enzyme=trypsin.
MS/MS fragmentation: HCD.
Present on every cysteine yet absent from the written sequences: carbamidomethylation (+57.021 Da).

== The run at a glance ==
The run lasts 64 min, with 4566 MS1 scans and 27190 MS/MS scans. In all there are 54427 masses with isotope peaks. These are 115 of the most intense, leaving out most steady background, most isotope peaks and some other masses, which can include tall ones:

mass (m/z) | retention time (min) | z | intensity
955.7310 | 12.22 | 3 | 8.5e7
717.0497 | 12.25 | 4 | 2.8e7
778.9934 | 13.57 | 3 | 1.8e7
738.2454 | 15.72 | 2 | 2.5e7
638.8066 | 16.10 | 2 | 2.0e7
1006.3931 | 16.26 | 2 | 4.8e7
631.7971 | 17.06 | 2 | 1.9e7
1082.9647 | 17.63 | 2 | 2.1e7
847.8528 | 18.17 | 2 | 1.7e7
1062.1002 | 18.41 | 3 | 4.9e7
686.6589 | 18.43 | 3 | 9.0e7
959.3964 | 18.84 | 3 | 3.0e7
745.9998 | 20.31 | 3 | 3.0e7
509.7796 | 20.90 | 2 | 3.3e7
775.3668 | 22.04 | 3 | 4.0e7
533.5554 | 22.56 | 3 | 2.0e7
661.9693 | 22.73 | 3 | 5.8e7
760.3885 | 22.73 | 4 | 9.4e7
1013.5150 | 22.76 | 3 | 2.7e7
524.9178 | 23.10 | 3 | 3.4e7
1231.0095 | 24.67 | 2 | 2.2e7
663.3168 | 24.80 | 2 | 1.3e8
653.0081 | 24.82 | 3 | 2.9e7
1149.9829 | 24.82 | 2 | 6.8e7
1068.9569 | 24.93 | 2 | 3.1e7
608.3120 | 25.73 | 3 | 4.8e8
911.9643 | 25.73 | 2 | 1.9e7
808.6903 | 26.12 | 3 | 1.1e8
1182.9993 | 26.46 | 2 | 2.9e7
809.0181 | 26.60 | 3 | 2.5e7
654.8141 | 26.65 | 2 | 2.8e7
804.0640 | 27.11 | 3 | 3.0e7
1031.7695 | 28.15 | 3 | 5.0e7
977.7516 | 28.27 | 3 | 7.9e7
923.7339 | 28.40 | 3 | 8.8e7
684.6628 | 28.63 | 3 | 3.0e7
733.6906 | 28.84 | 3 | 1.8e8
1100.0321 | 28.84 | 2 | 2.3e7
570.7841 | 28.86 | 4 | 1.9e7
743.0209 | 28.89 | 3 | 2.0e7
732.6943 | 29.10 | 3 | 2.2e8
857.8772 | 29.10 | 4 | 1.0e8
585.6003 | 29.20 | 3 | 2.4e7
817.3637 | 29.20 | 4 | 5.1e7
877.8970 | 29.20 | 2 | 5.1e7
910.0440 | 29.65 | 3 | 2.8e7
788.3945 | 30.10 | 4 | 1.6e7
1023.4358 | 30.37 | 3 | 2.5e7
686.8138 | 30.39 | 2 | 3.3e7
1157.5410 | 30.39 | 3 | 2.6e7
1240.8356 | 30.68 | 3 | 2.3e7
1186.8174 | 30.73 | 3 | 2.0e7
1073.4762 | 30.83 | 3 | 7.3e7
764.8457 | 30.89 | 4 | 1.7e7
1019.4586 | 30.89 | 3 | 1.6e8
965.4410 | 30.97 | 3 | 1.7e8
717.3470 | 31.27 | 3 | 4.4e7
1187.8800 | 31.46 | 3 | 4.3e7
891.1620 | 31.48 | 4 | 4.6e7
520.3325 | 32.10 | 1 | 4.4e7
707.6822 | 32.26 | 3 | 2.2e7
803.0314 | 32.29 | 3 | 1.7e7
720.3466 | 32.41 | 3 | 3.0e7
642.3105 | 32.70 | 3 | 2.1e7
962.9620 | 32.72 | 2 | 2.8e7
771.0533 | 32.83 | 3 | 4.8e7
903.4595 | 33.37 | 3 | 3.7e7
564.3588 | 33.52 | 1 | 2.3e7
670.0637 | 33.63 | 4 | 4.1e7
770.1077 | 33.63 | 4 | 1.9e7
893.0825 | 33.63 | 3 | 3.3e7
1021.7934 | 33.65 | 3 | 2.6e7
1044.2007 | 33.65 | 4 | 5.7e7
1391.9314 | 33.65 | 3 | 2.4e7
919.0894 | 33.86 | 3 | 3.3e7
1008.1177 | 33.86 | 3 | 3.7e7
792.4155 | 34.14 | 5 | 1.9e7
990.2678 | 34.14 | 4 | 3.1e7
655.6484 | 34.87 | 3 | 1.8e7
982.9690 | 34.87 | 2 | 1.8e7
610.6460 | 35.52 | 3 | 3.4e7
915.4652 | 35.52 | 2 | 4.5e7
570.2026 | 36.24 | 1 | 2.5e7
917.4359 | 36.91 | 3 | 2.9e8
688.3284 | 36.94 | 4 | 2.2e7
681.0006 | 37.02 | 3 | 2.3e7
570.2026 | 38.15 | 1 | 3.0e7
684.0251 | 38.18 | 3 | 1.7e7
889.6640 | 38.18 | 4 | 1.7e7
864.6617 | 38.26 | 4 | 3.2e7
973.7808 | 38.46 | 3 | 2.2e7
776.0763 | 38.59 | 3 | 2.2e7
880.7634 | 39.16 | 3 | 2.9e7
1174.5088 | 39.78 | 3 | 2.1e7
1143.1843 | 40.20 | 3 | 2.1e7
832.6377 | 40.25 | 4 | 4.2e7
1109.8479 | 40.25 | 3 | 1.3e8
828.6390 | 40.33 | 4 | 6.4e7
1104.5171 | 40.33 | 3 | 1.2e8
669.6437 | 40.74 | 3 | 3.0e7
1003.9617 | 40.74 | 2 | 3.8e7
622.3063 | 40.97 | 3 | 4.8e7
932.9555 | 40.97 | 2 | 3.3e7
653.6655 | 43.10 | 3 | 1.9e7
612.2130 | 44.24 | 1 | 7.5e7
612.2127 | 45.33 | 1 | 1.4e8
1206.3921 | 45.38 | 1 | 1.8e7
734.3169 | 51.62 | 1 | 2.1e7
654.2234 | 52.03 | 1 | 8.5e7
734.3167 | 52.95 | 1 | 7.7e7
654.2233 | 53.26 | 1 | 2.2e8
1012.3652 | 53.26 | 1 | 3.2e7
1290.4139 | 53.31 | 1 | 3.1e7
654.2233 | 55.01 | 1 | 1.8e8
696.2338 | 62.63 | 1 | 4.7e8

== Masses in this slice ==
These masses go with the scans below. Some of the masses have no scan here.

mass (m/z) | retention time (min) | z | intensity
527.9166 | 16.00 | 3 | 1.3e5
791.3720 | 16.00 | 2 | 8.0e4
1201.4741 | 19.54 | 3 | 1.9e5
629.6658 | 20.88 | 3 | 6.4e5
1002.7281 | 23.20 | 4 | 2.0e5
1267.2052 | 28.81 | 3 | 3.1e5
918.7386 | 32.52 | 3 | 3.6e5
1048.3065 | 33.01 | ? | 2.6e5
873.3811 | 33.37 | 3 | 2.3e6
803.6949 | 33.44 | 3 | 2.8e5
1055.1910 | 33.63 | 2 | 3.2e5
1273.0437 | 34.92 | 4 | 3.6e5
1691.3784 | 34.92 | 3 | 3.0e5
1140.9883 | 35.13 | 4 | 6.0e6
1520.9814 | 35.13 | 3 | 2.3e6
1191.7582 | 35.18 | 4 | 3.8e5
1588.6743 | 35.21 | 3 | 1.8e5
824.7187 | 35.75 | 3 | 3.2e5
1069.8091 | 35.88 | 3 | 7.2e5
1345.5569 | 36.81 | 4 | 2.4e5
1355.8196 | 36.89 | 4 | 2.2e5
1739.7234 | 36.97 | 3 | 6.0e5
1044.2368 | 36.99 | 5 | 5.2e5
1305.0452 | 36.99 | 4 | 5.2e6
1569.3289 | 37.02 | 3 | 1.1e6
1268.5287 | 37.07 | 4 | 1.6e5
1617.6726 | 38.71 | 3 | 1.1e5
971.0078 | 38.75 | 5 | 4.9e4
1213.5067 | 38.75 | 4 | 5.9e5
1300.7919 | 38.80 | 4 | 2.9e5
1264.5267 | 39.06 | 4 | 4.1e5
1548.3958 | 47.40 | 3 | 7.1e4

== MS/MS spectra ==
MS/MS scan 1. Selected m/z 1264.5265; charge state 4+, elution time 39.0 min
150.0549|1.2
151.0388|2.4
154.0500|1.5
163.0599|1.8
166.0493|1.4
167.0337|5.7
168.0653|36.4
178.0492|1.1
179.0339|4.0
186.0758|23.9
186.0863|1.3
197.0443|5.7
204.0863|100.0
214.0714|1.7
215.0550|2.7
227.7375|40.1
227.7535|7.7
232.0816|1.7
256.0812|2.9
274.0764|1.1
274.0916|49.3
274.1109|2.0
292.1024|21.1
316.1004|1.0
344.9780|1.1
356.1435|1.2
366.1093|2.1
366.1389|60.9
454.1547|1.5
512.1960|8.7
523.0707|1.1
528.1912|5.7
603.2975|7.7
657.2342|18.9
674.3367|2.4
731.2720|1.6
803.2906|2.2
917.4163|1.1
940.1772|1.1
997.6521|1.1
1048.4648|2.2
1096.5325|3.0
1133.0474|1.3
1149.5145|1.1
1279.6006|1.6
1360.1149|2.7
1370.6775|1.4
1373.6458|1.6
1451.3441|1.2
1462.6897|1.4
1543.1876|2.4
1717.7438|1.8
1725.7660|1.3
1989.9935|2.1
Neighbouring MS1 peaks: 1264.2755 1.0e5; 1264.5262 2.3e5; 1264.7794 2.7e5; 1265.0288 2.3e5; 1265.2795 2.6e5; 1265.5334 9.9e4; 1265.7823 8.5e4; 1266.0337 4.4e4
Shortlist:
* AVISLLNETMNEAPEETK with an N-glycan of about 3065 Da, composition not settled, taking the precursor as the M+1 isotope peak (very likely)
What each peak is: ox HexNAc-2H2O (168.0653), ox HexNAc-H2O (186.0758), ox HexNAc (204.0863), ox NeuAc-H2O (274.0916), ox NeuAc (292.1024), int(PEE) (356.1435), ox HexHexNAc (366.1389), ox HexHexNAcFuc (512.1960), ox Hex2HexNAc (528.1912), y(5) (603.2975), ox HexHexNAcNeuAc (657.2342), y(6) (674.3367), y(8) (917.4163), y(9) (1048.4648), Y1 2+ (1096.5325), y(10) (1149.5145), Y4 2+ (1360.1149)

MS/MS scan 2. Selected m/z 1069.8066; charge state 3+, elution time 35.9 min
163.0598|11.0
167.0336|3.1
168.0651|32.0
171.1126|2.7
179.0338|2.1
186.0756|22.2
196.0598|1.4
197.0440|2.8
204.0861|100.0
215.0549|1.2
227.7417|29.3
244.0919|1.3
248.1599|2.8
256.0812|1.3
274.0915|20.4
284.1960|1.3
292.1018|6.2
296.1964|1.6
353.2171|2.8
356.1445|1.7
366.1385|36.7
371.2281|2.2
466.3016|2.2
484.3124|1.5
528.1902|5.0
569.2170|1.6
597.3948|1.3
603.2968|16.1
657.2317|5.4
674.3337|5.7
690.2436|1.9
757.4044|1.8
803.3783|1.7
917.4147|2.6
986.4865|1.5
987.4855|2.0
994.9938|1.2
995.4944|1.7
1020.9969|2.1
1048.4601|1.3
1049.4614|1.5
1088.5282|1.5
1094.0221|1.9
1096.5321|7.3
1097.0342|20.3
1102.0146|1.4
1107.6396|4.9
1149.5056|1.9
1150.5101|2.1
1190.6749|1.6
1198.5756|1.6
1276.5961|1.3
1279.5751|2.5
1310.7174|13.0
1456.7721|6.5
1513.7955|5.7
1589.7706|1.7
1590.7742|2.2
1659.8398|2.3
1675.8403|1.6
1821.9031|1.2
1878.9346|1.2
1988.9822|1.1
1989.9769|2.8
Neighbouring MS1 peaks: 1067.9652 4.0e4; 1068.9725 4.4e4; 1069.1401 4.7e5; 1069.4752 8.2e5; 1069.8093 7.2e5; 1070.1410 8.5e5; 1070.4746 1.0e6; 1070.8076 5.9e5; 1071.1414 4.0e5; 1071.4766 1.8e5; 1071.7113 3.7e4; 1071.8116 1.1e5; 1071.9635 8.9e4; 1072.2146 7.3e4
Shortlist:
* AVISLLNETMNEAPEETK plus an N-glycan near 1216 Da; its composition is open, taking the precursor as the M+2 isotope peak (very likely)
What each peak is: ox HexNAc-2H2O (168.0651), b(2) (171.1126), ox HexNAc-H2O (186.0756), ox HexNAc (204.0861), int(NE) (244.0919), y(2) (248.1599), b(3) (284.1960), b(4)-H2O (353.2171), int(PEE) (356.1445), ox HexHexNAc (366.1385), b(4) (371.2281), b(5)-H2O (466.3016), b(5) (484.3124), ox Hex2HexNAc (528.1902), b(6) (597.3948), y(5) (603.2968), y(6) (674.3337), y(7) (803.3783), y(8) (917.4147), Y0 2+ (994.9938), Y0 2+ M+1 (995.4944), y(9) (1048.4601), y(9) M+1 (1049.4614), Y1 2+ (1096.5321), y(10) (1149.5056), y(10) M+1 (1150.5101), Y0 (1988.9822)

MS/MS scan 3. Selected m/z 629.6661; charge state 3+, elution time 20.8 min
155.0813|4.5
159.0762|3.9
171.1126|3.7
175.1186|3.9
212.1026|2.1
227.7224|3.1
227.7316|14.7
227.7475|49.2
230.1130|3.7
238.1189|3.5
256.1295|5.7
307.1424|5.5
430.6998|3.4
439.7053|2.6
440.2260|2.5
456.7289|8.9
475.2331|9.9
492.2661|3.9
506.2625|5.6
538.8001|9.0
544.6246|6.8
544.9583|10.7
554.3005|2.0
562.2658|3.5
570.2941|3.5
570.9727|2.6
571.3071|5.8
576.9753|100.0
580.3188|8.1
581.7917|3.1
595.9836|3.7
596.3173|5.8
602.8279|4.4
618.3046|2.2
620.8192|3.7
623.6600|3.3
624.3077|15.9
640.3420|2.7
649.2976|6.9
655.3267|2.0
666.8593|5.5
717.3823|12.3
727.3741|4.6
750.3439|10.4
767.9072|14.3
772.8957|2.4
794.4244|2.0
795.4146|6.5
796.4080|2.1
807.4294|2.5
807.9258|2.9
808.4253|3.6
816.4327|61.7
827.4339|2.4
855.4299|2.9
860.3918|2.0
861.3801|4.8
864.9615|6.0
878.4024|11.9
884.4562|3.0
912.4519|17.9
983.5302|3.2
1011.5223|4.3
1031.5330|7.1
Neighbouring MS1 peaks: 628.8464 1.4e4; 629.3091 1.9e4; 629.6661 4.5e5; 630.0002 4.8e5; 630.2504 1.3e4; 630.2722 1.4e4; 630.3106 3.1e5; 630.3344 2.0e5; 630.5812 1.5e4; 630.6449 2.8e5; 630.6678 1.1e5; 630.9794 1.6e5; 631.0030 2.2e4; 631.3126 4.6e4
Shortlist: no confident match

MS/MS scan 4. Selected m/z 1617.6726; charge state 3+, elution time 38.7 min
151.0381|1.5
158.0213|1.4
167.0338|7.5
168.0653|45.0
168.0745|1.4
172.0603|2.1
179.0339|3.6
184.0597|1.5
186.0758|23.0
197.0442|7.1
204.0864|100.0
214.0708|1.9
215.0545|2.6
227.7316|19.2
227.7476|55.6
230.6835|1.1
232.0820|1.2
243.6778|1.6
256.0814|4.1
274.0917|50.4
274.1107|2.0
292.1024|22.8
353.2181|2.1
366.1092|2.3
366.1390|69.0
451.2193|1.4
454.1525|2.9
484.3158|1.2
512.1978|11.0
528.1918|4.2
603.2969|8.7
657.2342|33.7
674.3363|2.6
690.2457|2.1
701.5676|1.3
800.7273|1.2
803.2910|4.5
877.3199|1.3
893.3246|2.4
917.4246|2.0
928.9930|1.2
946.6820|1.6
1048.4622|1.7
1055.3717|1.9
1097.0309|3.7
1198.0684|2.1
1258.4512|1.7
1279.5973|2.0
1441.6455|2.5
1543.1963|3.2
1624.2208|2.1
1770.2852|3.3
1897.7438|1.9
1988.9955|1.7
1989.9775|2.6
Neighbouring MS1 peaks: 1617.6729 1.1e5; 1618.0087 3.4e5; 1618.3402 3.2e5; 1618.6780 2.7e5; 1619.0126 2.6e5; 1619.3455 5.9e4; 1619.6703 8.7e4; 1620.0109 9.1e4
Shortlist:
* AVISLLNETMNEAPEETK carrying about 2862 Da of N-glycan of unsettled composition (very likely)
What each peak is: ox HexNAc-2H2O (168.0653), ox HexNAc-H2O (186.0758), ox HexNAc (204.0864), ox NeuAc-H2O (274.0917), ox NeuAc (292.1024), b(4)-H2O (353.2181), ox HexHexNAc (366.1390), b(5) (484.3158), ox HexHexNAcFuc (512.1978), ox Hex2HexNAc (528.1918), y(5) (603.2969), ox HexHexNAcNeuAc (657.2342), y(6) (674.3363), y(8) (917.4246), y(9) (1048.4622), Y2 2+ (1198.0684), Y0 (1988.9955)

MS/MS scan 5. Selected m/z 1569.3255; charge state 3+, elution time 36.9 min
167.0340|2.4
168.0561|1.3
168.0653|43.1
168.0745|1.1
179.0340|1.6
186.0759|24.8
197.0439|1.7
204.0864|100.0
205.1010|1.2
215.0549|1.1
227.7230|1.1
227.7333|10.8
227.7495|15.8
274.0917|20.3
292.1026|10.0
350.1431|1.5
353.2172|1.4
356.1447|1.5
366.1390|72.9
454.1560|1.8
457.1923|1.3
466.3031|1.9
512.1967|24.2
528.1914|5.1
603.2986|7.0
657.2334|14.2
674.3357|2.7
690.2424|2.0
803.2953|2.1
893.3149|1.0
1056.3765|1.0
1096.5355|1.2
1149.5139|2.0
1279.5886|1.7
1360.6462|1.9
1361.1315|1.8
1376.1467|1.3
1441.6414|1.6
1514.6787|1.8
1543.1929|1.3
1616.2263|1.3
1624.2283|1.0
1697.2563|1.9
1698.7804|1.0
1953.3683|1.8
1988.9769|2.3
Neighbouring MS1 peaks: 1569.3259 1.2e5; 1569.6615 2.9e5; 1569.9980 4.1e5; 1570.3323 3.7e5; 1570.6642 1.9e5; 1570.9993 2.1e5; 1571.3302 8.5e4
Shortlist: unknown

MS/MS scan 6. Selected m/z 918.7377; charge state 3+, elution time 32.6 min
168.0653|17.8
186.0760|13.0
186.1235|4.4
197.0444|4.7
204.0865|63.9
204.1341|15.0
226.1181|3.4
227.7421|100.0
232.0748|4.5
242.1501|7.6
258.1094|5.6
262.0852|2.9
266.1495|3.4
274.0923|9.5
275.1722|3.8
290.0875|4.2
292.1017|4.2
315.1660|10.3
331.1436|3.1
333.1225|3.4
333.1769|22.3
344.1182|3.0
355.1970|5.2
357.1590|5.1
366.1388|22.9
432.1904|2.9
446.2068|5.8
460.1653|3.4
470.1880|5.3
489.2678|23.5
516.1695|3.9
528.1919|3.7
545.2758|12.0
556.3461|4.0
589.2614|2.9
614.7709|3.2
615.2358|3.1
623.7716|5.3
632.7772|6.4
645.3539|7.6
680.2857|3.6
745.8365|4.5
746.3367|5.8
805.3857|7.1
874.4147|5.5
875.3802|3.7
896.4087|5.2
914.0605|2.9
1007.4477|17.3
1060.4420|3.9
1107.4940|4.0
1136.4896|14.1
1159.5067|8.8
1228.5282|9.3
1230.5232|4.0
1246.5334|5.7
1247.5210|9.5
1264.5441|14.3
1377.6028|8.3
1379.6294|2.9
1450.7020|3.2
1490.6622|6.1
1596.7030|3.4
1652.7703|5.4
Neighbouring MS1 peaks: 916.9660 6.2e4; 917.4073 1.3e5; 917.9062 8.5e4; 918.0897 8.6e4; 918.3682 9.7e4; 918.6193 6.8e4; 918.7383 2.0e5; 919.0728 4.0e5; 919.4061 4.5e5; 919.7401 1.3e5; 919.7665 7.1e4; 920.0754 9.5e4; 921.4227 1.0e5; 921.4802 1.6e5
Shortlist:
* LTCAVGDGGNDVSMIQESDCGVGVEGK (near certain)
What each peak is: y(2)-H2O (186.1235), y(2) (204.1341), y(3)-H2O (315.1660), int(CAV) (331.1436), int(TCA) (333.1225), y(3) (333.1769), int(DGGN) (344.1182), b(3)-H2O (357.1590), int(TCAV) (432.1904), b(4) (446.2068), int(QESD) (460.1653), y(5) (489.2678), b(5) (545.2758), y(12)-H2O 2+ (623.7716), y(12) 2+ (632.7772), y(7) (645.3539), y(14)-H2O 2+ (745.8365), y(14)-H2O 2+ M+1 (746.3367), y(8) (805.3857), y(10) (1007.4477), b(11) (1060.4420), y(11) (1136.4896), b(12) (1159.5067), b(13)-H2O (1228.5282), b(13) (1246.5334), y(12)-NH3 (1247.5210), y(12) (1264.5441), parent 2+ (1377.6028), b(15) (1490.6622)

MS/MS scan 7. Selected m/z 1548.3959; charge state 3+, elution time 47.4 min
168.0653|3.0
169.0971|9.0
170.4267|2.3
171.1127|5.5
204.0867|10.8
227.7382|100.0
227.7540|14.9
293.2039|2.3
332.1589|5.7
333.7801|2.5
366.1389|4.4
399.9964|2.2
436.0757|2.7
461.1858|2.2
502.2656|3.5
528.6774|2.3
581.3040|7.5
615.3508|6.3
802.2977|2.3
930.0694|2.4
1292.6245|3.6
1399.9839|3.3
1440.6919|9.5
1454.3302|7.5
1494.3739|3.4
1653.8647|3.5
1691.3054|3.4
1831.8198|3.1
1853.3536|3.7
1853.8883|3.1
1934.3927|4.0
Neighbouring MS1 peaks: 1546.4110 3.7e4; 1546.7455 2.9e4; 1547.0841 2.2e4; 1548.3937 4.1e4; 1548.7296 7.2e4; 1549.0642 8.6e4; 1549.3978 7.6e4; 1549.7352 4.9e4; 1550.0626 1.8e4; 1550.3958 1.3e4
Shortlist: no confident match

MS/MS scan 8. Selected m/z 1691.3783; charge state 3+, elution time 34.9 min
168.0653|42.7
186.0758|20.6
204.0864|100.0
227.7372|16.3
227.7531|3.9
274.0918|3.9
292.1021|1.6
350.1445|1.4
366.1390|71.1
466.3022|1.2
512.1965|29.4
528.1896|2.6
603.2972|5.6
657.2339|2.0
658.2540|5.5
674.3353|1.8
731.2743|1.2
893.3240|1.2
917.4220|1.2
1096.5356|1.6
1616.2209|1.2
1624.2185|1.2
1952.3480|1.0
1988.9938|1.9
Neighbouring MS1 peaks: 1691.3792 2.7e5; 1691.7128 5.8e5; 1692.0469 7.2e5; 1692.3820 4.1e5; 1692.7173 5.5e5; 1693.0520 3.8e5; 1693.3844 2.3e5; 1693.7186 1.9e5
Shortlist: unidentified

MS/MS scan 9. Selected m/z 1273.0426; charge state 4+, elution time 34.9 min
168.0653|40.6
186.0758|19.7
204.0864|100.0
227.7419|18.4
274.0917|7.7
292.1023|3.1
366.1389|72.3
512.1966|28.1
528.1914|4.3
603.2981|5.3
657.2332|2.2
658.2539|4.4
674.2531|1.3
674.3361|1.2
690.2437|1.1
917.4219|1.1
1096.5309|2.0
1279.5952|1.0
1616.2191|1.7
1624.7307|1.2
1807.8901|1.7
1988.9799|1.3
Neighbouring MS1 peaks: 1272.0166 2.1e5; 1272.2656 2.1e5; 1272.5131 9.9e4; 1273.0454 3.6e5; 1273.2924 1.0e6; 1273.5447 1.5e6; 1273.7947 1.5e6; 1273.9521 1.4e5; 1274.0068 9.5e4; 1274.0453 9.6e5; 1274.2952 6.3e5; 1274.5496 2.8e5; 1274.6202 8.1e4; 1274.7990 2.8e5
Shortlist: unidentified

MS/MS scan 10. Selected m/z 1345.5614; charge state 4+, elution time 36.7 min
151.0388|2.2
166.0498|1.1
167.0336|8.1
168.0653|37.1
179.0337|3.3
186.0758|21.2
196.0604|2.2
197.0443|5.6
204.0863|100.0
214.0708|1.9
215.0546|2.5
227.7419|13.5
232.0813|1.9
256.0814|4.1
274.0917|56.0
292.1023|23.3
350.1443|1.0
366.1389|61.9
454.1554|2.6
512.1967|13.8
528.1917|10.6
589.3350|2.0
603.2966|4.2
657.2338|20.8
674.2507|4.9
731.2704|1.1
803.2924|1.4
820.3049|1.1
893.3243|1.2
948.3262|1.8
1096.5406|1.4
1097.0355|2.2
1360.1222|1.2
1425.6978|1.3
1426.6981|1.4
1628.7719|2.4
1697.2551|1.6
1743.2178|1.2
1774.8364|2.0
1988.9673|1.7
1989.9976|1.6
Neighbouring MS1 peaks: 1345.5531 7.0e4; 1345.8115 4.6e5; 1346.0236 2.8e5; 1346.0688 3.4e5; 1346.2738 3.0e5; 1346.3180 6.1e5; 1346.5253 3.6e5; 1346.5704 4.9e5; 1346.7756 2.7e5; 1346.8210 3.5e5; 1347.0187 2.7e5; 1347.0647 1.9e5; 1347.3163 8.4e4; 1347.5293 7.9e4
Shortlist: not identified

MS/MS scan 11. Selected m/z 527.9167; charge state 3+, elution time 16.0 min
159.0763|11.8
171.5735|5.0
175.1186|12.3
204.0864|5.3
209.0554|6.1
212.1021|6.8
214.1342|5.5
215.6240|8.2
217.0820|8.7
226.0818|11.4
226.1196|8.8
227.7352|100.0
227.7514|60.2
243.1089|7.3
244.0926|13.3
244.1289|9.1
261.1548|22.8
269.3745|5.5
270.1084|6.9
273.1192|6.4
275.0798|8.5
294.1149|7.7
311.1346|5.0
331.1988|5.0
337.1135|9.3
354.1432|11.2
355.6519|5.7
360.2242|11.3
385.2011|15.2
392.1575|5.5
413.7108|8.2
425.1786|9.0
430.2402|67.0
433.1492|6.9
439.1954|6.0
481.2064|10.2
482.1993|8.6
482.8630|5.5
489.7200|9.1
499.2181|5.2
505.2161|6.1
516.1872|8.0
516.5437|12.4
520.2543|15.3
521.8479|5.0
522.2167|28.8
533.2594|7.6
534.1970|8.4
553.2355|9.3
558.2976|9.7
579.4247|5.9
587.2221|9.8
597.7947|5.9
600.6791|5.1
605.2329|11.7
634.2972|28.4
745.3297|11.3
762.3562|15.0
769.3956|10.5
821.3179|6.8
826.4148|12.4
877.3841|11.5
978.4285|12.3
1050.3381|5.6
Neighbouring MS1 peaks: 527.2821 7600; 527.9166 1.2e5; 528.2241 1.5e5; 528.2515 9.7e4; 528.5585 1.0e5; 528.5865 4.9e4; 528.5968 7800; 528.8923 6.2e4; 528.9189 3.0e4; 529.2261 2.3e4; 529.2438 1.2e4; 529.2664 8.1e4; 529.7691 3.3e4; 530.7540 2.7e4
Shortlist:
* ENQQAANGPNQPSAR (very likely)
What each peak is: y(1) (175.1186), y(4) 2+ (215.6240), b(2)-H2O (226.0818), int(ANG) (243.1089), b(2) (244.0926), b(3)-H2O (354.1432), y(7) 2+ (385.2011), y(8) 2+ (413.7108), y(4) (430.2402), b(4)-H2O (482.1993), y(11)-NH3 2+ (533.2594), b(5)-H2O (553.2355), y(5) (558.2976), y(7) (769.3956), y(8) (826.4148)
Probably mixed in: TGNCTATDQNCVNK (3+), giving b(2) (159.0763), y(2) (261.1548), b(3) (273.1192), y(3) (360.2242), b(4) (433.1492), y(4) (520.2543), b(5) (534.1970), b(6) (605.2329), y(5) (634.2972), y(6) (762.3562), y(7) (877.3841), y(8) (978.4285)

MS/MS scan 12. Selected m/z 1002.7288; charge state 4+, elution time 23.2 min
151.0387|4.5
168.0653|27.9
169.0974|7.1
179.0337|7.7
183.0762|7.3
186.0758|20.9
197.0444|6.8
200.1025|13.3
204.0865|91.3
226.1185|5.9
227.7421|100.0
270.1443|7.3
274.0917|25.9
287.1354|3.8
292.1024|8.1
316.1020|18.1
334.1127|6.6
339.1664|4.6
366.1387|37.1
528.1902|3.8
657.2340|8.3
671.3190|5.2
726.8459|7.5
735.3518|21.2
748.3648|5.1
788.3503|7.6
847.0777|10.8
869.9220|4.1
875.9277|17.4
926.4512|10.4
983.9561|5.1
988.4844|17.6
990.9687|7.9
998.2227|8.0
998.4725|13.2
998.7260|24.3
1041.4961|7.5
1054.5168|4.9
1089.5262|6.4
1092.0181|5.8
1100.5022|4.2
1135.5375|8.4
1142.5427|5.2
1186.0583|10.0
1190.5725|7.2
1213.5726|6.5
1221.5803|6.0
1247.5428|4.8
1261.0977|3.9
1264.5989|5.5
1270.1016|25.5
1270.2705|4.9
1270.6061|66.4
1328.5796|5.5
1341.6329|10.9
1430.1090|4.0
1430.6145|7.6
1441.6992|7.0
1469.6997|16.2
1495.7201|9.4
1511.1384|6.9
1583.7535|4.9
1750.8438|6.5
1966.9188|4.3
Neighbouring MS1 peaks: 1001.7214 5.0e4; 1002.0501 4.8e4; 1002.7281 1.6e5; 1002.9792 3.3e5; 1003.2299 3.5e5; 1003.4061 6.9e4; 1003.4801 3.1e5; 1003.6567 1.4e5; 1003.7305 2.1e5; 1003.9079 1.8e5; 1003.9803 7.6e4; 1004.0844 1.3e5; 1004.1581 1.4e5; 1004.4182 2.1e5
Shortlist:
* AQSEESRPQSLQQPATSTTETPASPAHTTPQTQNTSGR (near certain)
What each peak is: b(2)-NH3 (183.0762), b(2) (200.1025), int(PAT) (270.1443), b(3) (287.1354), b(5)-NH3 (528.1902), b(12) 2+ (671.3190), b(13)-NH3 2+ (726.8459), b(13) 2+ (735.3518), y(14) 2+ (748.3648), b(7) (788.3503), y(25) 3+ (847.0777), b(16) 2+ (869.9220), y(17) 2+ (875.9277), y(18) 2+ (926.4512), y(9) (988.4844), y(19) 2+ (990.9687), parent-H2O 4+ (998.2227), parent-NH3 4+ (998.4725), parent-NH3 4+ M+1 (998.7260), y(20) 2+ (1041.4961), y(10) (1089.5262), y(21) 2+ (1092.0181), b(10) (1100.5022), y(22) 2+ (1135.5375), y(23) 2+ (1186.0583), y(11) (1190.5725), b(11) (1213.5726), y(24) 2+ (1221.5803), y(25)-H2O 2+ (1261.0977), y(25) 2+ (1270.1016), y(36) 3+ (1270.2705), y(25) 2+ M+1 (1270.6061), b(12) (1341.6329), a(13) (1441.6992), b(13) (1469.6997), y(14) (1495.7201), y(17) (1750.8438)

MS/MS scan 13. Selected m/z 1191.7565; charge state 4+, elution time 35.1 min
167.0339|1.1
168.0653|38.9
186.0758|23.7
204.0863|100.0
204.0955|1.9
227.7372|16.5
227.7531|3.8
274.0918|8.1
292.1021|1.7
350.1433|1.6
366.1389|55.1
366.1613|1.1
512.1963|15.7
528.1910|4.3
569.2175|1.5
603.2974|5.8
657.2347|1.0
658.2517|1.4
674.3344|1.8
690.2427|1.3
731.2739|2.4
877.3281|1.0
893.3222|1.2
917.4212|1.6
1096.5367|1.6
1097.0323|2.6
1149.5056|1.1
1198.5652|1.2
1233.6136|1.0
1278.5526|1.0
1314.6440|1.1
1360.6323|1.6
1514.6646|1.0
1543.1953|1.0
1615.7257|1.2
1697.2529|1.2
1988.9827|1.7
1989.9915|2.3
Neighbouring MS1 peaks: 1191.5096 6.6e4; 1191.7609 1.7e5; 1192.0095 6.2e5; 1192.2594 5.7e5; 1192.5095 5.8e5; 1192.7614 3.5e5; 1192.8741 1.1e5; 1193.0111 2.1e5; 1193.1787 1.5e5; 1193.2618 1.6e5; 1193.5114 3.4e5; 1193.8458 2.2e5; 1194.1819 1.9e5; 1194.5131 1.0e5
Shortlist:
* AVISLLNETMNEAPEETK plus an N-glycan near 2774 Da; its composition is open, taking the precursor as the M+1 isotope peak (very likely)
What each peak is: ox HexNAc-2H2O (168.0653), ox HexNAc-H2O (186.0758), ox HexNAc (204.0863), ox NeuAc-H2O (274.0918), ox NeuAc (292.1021), ox HexHexNAc (366.1389), ox HexHexNAcFuc (512.1963), ox Hex2HexNAc (528.1910), y(5) (603.2974), ox HexHexNAcNeuAc (657.2347), y(6) (674.3344), y(8) (917.4212), Y1 2+ (1096.5367), Y1 2+ M+1 (1097.0323), y(10) (1149.5056), y(11) (1278.5526), Y0 (1988.9827), Y0 M+1 (1989.9915)

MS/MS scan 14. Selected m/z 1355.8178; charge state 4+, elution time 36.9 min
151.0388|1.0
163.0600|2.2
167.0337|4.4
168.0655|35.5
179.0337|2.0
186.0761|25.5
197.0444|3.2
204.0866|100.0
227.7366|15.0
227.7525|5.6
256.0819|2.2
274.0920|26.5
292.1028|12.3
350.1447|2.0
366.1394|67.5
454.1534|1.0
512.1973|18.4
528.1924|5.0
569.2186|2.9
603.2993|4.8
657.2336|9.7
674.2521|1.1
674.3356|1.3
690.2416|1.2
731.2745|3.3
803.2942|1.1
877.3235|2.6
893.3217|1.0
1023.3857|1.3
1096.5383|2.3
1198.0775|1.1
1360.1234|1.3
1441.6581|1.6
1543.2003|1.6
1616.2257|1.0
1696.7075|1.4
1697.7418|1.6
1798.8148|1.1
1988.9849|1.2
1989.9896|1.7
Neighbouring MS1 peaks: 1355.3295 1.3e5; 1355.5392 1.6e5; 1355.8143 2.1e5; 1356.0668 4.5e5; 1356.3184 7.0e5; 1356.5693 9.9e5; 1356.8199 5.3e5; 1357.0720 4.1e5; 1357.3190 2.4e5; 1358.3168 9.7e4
Shortlist: unidentified

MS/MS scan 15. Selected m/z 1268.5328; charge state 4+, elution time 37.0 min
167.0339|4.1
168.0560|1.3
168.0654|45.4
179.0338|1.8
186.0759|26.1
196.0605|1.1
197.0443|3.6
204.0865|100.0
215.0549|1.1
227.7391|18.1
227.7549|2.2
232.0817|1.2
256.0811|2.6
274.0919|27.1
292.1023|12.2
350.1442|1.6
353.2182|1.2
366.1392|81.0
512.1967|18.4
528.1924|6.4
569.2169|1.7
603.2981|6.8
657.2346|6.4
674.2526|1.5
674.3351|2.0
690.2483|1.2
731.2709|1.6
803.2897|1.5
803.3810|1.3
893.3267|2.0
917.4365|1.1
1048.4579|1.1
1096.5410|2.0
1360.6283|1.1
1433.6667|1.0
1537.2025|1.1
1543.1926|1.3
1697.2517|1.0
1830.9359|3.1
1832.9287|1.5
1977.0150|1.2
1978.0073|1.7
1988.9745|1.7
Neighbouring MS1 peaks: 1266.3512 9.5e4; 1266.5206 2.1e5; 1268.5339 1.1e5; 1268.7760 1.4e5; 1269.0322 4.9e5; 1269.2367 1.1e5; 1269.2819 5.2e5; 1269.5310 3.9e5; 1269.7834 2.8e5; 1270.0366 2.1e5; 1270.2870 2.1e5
Shortlist:
* AVISLLN[+3081.0947]ETMNEAPEETK with an M+1 precursor (very likely)
What each peak is: ox HexNAc-2H2O (168.0654), ox HexNAc-H2O (186.0759), ox HexNAc (204.0865), ox NeuAc-H2O (274.0919), ox NeuAc (292.1023), b(4)-H2O (353.2182), ox HexHexNAc (366.1392), ox HexHexNAcFuc (512.1967), ox Hex2HexNAc (528.1924), y(5) (603.2981), ox HexHexNAcNeuAc (657.2346), y(6) (674.3351), y(7) (803.3810), y(8) (917.4365), y(9) (1048.4579), Y1 2+ (1096.5410), Y0 (1988.9745)

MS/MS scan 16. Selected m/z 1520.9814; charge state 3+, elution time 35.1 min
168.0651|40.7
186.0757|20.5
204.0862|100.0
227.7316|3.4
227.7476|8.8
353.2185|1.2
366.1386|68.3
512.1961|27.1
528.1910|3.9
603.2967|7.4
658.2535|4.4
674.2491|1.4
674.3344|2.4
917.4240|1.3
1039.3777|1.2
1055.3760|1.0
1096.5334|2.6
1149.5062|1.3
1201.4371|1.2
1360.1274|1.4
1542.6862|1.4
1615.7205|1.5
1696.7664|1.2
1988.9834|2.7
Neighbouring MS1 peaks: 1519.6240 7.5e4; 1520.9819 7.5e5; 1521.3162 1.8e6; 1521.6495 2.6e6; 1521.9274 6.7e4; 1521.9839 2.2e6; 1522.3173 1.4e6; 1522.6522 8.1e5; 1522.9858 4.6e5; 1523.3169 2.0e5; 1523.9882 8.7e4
Shortlist:
* AVISLLNETMNEAPEETK with an N-glycan of about 2571 Da, composition not settled, taking the precursor as the M+1 isotope peak (very likely)
What each peak is: ox HexNAc-2H2O (168.0651), ox HexNAc-H2O (186.0757), ox HexNAc (204.0862), b(4)-H2O (353.2185), ox HexHexNAc (366.1386), ox HexHexNAcFuc (512.1961), ox Hex2HexNAc (528.1910), y(5) (603.2967), y(6) (674.3344), y(8) (917.4240), Y1 2+ (1096.5334), y(10) (1149.5062), Y4 2+ (1360.1274), Y0 (1988.9834)

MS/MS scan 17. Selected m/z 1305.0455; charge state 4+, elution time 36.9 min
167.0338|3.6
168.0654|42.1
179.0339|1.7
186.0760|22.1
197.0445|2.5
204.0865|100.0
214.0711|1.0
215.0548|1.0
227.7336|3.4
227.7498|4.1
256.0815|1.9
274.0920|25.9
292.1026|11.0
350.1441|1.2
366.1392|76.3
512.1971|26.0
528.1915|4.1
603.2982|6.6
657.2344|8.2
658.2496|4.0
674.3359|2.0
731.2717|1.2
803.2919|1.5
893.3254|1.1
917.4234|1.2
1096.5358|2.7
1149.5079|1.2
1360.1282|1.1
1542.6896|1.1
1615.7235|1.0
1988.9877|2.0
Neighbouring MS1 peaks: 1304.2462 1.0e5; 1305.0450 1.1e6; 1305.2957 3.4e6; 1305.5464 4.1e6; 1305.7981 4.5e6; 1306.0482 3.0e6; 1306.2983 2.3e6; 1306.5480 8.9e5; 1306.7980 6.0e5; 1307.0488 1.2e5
Shortlist:
* AVISLLNETMNEAPEETK plus an N-glycan near 3227 Da; its composition is open, taking the precursor as the M+1 isotope peak (very likely)
What each peak is: ox HexNAc-2H2O (168.0654), ox HexNAc-H2O (186.0760), ox HexNAc (204.0865), ox NeuAc-H2O (274.0920), ox NeuAc (292.1026), ox HexHexNAc (366.1392), ox HexHexNAcFuc (512.1971), ox Hex2HexNAc (528.1915), y(5) (603.2982), ox HexHexNAcNeuAc (657.2344), y(6) (674.3359), y(8) (917.4234), Y1 2+ (1096.5358), y(10) (1149.5079), Y4 2+ (1360.1282), Y0 (1988.9877)

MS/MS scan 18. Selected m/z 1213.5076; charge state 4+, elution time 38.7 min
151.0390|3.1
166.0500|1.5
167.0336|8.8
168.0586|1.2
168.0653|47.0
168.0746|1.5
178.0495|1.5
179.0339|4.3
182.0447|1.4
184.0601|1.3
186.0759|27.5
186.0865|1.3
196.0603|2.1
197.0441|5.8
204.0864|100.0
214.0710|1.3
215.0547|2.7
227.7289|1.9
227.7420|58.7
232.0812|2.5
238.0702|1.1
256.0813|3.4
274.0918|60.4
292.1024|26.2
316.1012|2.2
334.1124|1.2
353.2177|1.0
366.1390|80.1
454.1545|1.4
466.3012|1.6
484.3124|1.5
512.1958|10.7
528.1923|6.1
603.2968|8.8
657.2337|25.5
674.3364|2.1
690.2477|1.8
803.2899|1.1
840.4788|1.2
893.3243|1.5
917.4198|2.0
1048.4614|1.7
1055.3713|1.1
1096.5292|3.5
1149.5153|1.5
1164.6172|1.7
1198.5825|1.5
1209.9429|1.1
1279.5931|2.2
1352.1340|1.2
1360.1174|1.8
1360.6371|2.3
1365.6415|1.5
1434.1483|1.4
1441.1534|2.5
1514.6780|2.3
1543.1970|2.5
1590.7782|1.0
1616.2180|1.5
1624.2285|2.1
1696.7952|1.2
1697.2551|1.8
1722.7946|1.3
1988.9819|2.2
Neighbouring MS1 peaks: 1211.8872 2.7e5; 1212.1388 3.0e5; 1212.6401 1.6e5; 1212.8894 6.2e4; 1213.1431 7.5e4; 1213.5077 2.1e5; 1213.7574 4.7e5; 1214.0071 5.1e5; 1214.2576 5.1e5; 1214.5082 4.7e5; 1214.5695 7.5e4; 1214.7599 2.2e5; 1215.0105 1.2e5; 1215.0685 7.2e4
Shortlist:
* AVISLLNETMNEAPEETK plus an N-glycan near 2862 Da; its composition is open (very likely)
What each peak is: ox HexNAc-2H2O (168.0653), ox HexNAc-H2O (186.0759), ox HexNAc (204.0864), ox NeuAc-H2O (274.0918), ox NeuAc (292.1024), b(4)-H2O (353.2177), ox HexHexNAc (366.1390), b(5)-H2O (466.3012), b(5) (484.3124), ox HexHexNAcFuc (512.1958), ox Hex2HexNAc (528.1923), y(5) (603.2968), ox HexHexNAcNeuAc (657.2337), y(6) (674.3364), b(8) (840.4788), y(8) (917.4198), y(9) (1048.4614), Y1 2+ (1096.5292), y(10) (1149.5153), Y4 2+ (1360.1174), Y5 2+ (1441.1534), Y0 (1988.9819)

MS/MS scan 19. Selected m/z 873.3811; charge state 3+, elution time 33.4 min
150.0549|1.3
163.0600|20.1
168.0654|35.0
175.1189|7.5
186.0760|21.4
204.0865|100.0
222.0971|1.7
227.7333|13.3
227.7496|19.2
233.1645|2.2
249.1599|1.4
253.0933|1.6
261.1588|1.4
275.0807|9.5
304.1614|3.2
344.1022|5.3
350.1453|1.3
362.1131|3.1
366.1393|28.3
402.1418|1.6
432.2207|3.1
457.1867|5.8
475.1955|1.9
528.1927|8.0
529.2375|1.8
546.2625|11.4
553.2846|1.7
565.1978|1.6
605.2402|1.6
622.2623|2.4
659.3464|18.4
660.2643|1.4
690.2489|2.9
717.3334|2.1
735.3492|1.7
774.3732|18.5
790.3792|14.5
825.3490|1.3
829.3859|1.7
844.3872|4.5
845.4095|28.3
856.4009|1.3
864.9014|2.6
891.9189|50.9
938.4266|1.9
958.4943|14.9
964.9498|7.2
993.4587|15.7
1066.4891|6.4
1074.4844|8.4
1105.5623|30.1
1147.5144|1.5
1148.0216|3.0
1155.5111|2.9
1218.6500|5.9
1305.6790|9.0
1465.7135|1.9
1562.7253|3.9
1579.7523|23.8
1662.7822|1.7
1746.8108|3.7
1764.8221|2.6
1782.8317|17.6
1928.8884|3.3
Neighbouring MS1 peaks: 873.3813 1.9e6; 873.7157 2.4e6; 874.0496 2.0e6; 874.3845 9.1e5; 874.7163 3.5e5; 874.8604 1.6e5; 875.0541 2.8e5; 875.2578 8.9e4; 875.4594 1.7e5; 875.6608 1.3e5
Shortlist:
* N[+1038.3751]CSIFLADINQER (very likely)
What each peak is: ox HexNAc-2H2O (168.0654), y(1) (175.1189), ox HexNAc-H2O (186.0760), ox HexNAc (204.0865), int(IF-CO) (233.1645), int(IF) (261.1588), b(2) (275.0807), y(2) (304.1614), b(3)-H2O (344.1022), b(3) (362.1131), ox HexHexNAc (366.1393), y(3) (432.2207), b(4)-H2O (457.1867), b(4) (475.1955), ox Hex2HexNAc (528.1927), y(4)-NH3 (529.2375), y(4) (546.2625), y(9) 2+ (553.2846), b(5)-NH3 (605.2402), b(5) (622.2623), y(5) (659.3464), b(6)-H2O (717.3334), b(6) (735.3492), y(6) (774.3732), Y0 2+ (790.3792), y(7) (845.4095), Y1 2+ (891.9189), y(8) (958.4943), Y1+Fuc 2+ (964.9498), Y2 2+ (993.4587), Y2+Fuc 2+ (1066.4891), Y3 2+ (1074.4844), y(9) (1105.5623), Y4 2+ (1155.5111), y(10) (1218.6500), y(11) (1305.6790), y(12) (1465.7135), Y0 (1579.7523), Y1 (1782.8317), Y1+Fuc (1928.8884)

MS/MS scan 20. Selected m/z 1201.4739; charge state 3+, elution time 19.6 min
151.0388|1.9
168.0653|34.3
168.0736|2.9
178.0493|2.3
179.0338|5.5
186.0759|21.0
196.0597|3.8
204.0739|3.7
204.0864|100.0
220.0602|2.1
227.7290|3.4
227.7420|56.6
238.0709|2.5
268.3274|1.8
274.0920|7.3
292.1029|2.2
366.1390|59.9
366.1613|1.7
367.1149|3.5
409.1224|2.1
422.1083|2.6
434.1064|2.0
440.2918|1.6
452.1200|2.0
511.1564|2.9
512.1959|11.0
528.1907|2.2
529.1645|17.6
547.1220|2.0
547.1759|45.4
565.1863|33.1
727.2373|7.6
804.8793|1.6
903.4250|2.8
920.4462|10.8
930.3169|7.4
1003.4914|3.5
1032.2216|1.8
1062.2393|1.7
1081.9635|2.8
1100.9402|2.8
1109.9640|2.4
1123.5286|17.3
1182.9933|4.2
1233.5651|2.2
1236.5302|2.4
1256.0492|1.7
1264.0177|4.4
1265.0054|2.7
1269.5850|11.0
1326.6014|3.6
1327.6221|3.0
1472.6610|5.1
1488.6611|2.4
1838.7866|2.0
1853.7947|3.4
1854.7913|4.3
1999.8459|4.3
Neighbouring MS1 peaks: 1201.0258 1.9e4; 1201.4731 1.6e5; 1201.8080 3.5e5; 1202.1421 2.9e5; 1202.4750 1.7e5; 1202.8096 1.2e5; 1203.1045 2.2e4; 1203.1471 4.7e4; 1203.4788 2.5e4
Shortlist: no confident match

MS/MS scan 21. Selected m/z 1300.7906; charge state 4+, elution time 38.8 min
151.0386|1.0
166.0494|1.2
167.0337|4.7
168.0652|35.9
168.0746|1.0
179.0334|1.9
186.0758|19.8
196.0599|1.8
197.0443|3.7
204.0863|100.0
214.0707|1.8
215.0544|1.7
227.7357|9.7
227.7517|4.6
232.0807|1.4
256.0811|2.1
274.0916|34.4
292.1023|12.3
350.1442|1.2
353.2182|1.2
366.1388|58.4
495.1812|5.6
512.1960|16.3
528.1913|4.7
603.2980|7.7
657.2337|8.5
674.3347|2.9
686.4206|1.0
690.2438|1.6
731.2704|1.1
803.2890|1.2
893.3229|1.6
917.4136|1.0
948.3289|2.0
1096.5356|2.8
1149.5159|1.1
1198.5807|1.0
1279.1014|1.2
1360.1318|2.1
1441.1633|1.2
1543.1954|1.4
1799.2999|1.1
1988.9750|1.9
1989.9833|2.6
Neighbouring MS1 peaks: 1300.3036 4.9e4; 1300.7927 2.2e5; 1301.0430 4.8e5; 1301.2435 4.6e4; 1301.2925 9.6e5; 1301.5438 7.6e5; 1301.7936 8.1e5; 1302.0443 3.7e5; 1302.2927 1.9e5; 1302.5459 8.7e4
Shortlist:
* AVISLLN[+3210.1373]ETMNEAPEETK with an M+1 precursor (very likely)
What each peak is: ox HexNAc-2H2O (168.0652), ox HexNAc-H2O (186.0758), ox HexNAc (204.0863), ox NeuAc-H2O (274.0916), ox NeuAc (292.1023), b(4)-H2O (353.2182), ox HexHexNAc (366.1388), ox HexHexNAcFuc (512.1960), ox Hex2HexNAc (528.1913), y(5) (603.2980), ox HexHexNAcNeuAc (657.2337), y(6) (674.3347), y(8) (917.4136), Y1 2+ (1096.5356), y(10) (1149.5159), Y3 2+ (1279.1014), Y4 2+ (1360.1318), Y5 2+ (1441.1633), Y0 (1988.9750), Y0 M+1 (1989.9833)

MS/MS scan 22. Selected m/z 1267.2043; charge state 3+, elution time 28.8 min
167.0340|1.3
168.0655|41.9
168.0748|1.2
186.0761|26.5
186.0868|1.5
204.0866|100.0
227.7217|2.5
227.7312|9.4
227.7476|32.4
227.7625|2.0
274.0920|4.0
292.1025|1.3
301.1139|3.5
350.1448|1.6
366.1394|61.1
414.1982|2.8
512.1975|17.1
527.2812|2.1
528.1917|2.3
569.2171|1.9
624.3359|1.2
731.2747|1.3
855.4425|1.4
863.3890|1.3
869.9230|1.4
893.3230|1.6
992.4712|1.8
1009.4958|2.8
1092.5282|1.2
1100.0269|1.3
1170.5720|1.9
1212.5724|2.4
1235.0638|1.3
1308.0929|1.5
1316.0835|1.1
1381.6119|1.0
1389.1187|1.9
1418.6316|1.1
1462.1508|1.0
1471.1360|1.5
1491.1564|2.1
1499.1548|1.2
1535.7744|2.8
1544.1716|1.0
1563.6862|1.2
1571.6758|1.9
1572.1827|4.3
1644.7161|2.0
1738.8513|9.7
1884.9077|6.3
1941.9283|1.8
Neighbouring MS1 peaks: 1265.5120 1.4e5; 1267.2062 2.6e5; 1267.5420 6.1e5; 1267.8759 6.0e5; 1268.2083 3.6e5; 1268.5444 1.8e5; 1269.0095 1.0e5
Shortlist:
* DGQLLPSSN[+2262.8143]YSNIK with an M+1 precursor (very likely)
What each peak is: ox HexNAc-2H2O (168.0655), ox HexNAc-H2O (186.0761), int(GQ) (186.0868), ox HexNAc (204.0866), ox NeuAc-H2O (274.0920), ox NeuAc (292.1025), b(3) (301.1139), ox HexHexNAc (366.1394), b(4) (414.1982), ox HexHexNAcFuc (512.1975), b(5) (527.2812), ox Hex2HexNAc (528.1917), b(6) (624.3359), Y1 2+ (869.9230), y(9)-NH3 (992.4712), y(9) (1009.4958), Y0 (1535.7744), Y1 (1738.8513), Y1+Fuc (1884.9077), Y2 (1941.9283)

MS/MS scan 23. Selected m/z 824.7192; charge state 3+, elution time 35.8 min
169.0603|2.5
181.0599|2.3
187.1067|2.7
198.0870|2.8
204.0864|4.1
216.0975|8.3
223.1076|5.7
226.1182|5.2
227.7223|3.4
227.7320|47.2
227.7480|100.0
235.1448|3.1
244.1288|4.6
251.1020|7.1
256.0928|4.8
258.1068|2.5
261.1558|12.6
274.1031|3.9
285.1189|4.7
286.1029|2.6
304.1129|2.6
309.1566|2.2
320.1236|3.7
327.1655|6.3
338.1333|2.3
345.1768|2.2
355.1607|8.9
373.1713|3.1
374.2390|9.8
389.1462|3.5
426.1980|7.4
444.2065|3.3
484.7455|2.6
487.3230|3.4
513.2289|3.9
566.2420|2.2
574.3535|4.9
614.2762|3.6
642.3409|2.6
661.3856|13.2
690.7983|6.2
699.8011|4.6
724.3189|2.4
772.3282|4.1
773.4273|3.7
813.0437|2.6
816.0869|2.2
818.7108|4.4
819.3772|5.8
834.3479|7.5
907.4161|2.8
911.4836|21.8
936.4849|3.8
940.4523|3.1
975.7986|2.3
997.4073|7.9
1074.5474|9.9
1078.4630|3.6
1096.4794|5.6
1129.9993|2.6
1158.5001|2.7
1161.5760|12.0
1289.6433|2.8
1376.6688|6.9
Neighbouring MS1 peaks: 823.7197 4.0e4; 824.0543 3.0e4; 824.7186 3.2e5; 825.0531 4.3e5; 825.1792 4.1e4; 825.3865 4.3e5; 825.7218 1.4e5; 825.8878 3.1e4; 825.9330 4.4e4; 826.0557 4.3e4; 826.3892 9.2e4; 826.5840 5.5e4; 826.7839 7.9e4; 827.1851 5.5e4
Shortlist:
* EGSVASTSDYVSQSYSYSSILNK (near certain)
What each peak is: b(2)-H2O (169.0603), y(2)-NH3 (244.1288), b(3)-H2O (256.0928), y(2) (261.1558), b(3) (274.1031), int(TSD-H2O) (286.1029), int(TSD) (304.1129), int(SYS-H2O) (320.1236), int(SYS) (338.1333), a(4) (345.1768), b(4)-H2O (355.1607), b(4) (373.1713), y(3) (374.2390), b(5)-H2O (426.1980), b(5) (444.2065), y(4) (487.3230), b(6)-H2O (513.2289), y(5) (574.3535), b(7)-H2O (614.2762), y(6) (661.3856), parent-H2O 3+ (818.7108), b(9) (834.3479), y(8) (911.4836), b(10) (997.4073), y(9) (1074.5474), b(11)-H2O (1078.4630), b(11) (1096.4794), y(10) (1161.5760), y(11) (1289.6433), y(12) (1376.6688)

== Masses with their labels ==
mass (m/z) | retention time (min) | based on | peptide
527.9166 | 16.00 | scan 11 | ENQQAANGPNQPSAR
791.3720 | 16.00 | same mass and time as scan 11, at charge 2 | ENQQAANGPNQPSAR
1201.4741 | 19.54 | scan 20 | unknown
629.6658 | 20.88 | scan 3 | unknown
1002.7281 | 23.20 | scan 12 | AQSEESRPQSLQQPATSTTETPASPAHTTPQTQNTSGR
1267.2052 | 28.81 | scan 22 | DGQLLPSSN[+2262.8143]YSNIK with an M+1 precursor
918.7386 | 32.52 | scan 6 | LTCAVGDGGNDVSMIQESDCGVGVEGK
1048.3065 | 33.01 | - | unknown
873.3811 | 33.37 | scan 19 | N[+1038.3751]CSIFLADINQER
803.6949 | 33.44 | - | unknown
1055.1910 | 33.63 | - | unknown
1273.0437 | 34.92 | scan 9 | unknown
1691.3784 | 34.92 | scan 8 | unknown
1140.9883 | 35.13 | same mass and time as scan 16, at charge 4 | AVISLLNETMNEAPEETK carrying about 2571 Da of N-glycan of unsettled composition, taking the precursor as the M+1 isotope peak
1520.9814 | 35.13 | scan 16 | AVISLLNETMNEAPEETK with an N-glycan of about 2571 Da, composition not settled, taking the precursor as the M+1 isotope peak
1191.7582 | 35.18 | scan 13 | AVISLLNETMNEAPEETK with an N-glycan of about 2774 Da, composition not settled, taking the precursor as the M+1 isotope peak
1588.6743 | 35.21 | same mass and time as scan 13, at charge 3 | AVISLLNETMNEAPEETK with an N-glycan of about 2774 Da, composition not settled, taking the precursor as the M+1 isotope peak
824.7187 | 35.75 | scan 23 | EGSVASTSDYVSQSYSYSSILNK
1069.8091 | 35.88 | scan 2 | AVISLLNETMNEAPEETK with an N-glycan of about 1216 Da, composition not settled, taking the precursor as the M+2 isotope peak
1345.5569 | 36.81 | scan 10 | unknown
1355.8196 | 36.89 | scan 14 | unknown
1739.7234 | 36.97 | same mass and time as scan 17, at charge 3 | AVISLLNETMNEAPEETK with an N-glycan of about 3227 Da, composition not settled, taking the precursor as the M+1 isotope peak
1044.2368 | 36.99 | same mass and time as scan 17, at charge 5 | AVISLLNETMNEAPEETK plus an N-glycan near 3227 Da; its composition is open, taking the precursor as the M+1 isotope peak
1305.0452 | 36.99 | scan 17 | AVISLLNETMNEAPEETK plus an N-glycan near 3227 Da; its composition is open, taking the precursor as the M+1 isotope peak
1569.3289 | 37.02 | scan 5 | unknown
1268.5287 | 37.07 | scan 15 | AVISLLN[+3081.0947]ETMNEAPEETK with an M+1 precursor
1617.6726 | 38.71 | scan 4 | AVISLLNETMNEAPEETK carrying about 2862 Da of N-glycan of unsettled composition
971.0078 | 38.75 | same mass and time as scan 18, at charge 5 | AVISLLNETMNEAPEETK carrying about 2862 Da of N-glycan of unsettled composition
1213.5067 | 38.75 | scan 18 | AVISLLNETMNEAPEETK, glycosylated (about 2862 Da of glycan, composition uncertain)
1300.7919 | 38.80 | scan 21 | AVISLLN[+3210.1373]ETMNEAPEETK with an M+1 precursor
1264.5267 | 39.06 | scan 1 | AVISLLNETMNEAPEETK plus an N-glycan near 3065 Da; its composition is open, taking the precursor as the M+1 isotope peak
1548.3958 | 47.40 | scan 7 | unknown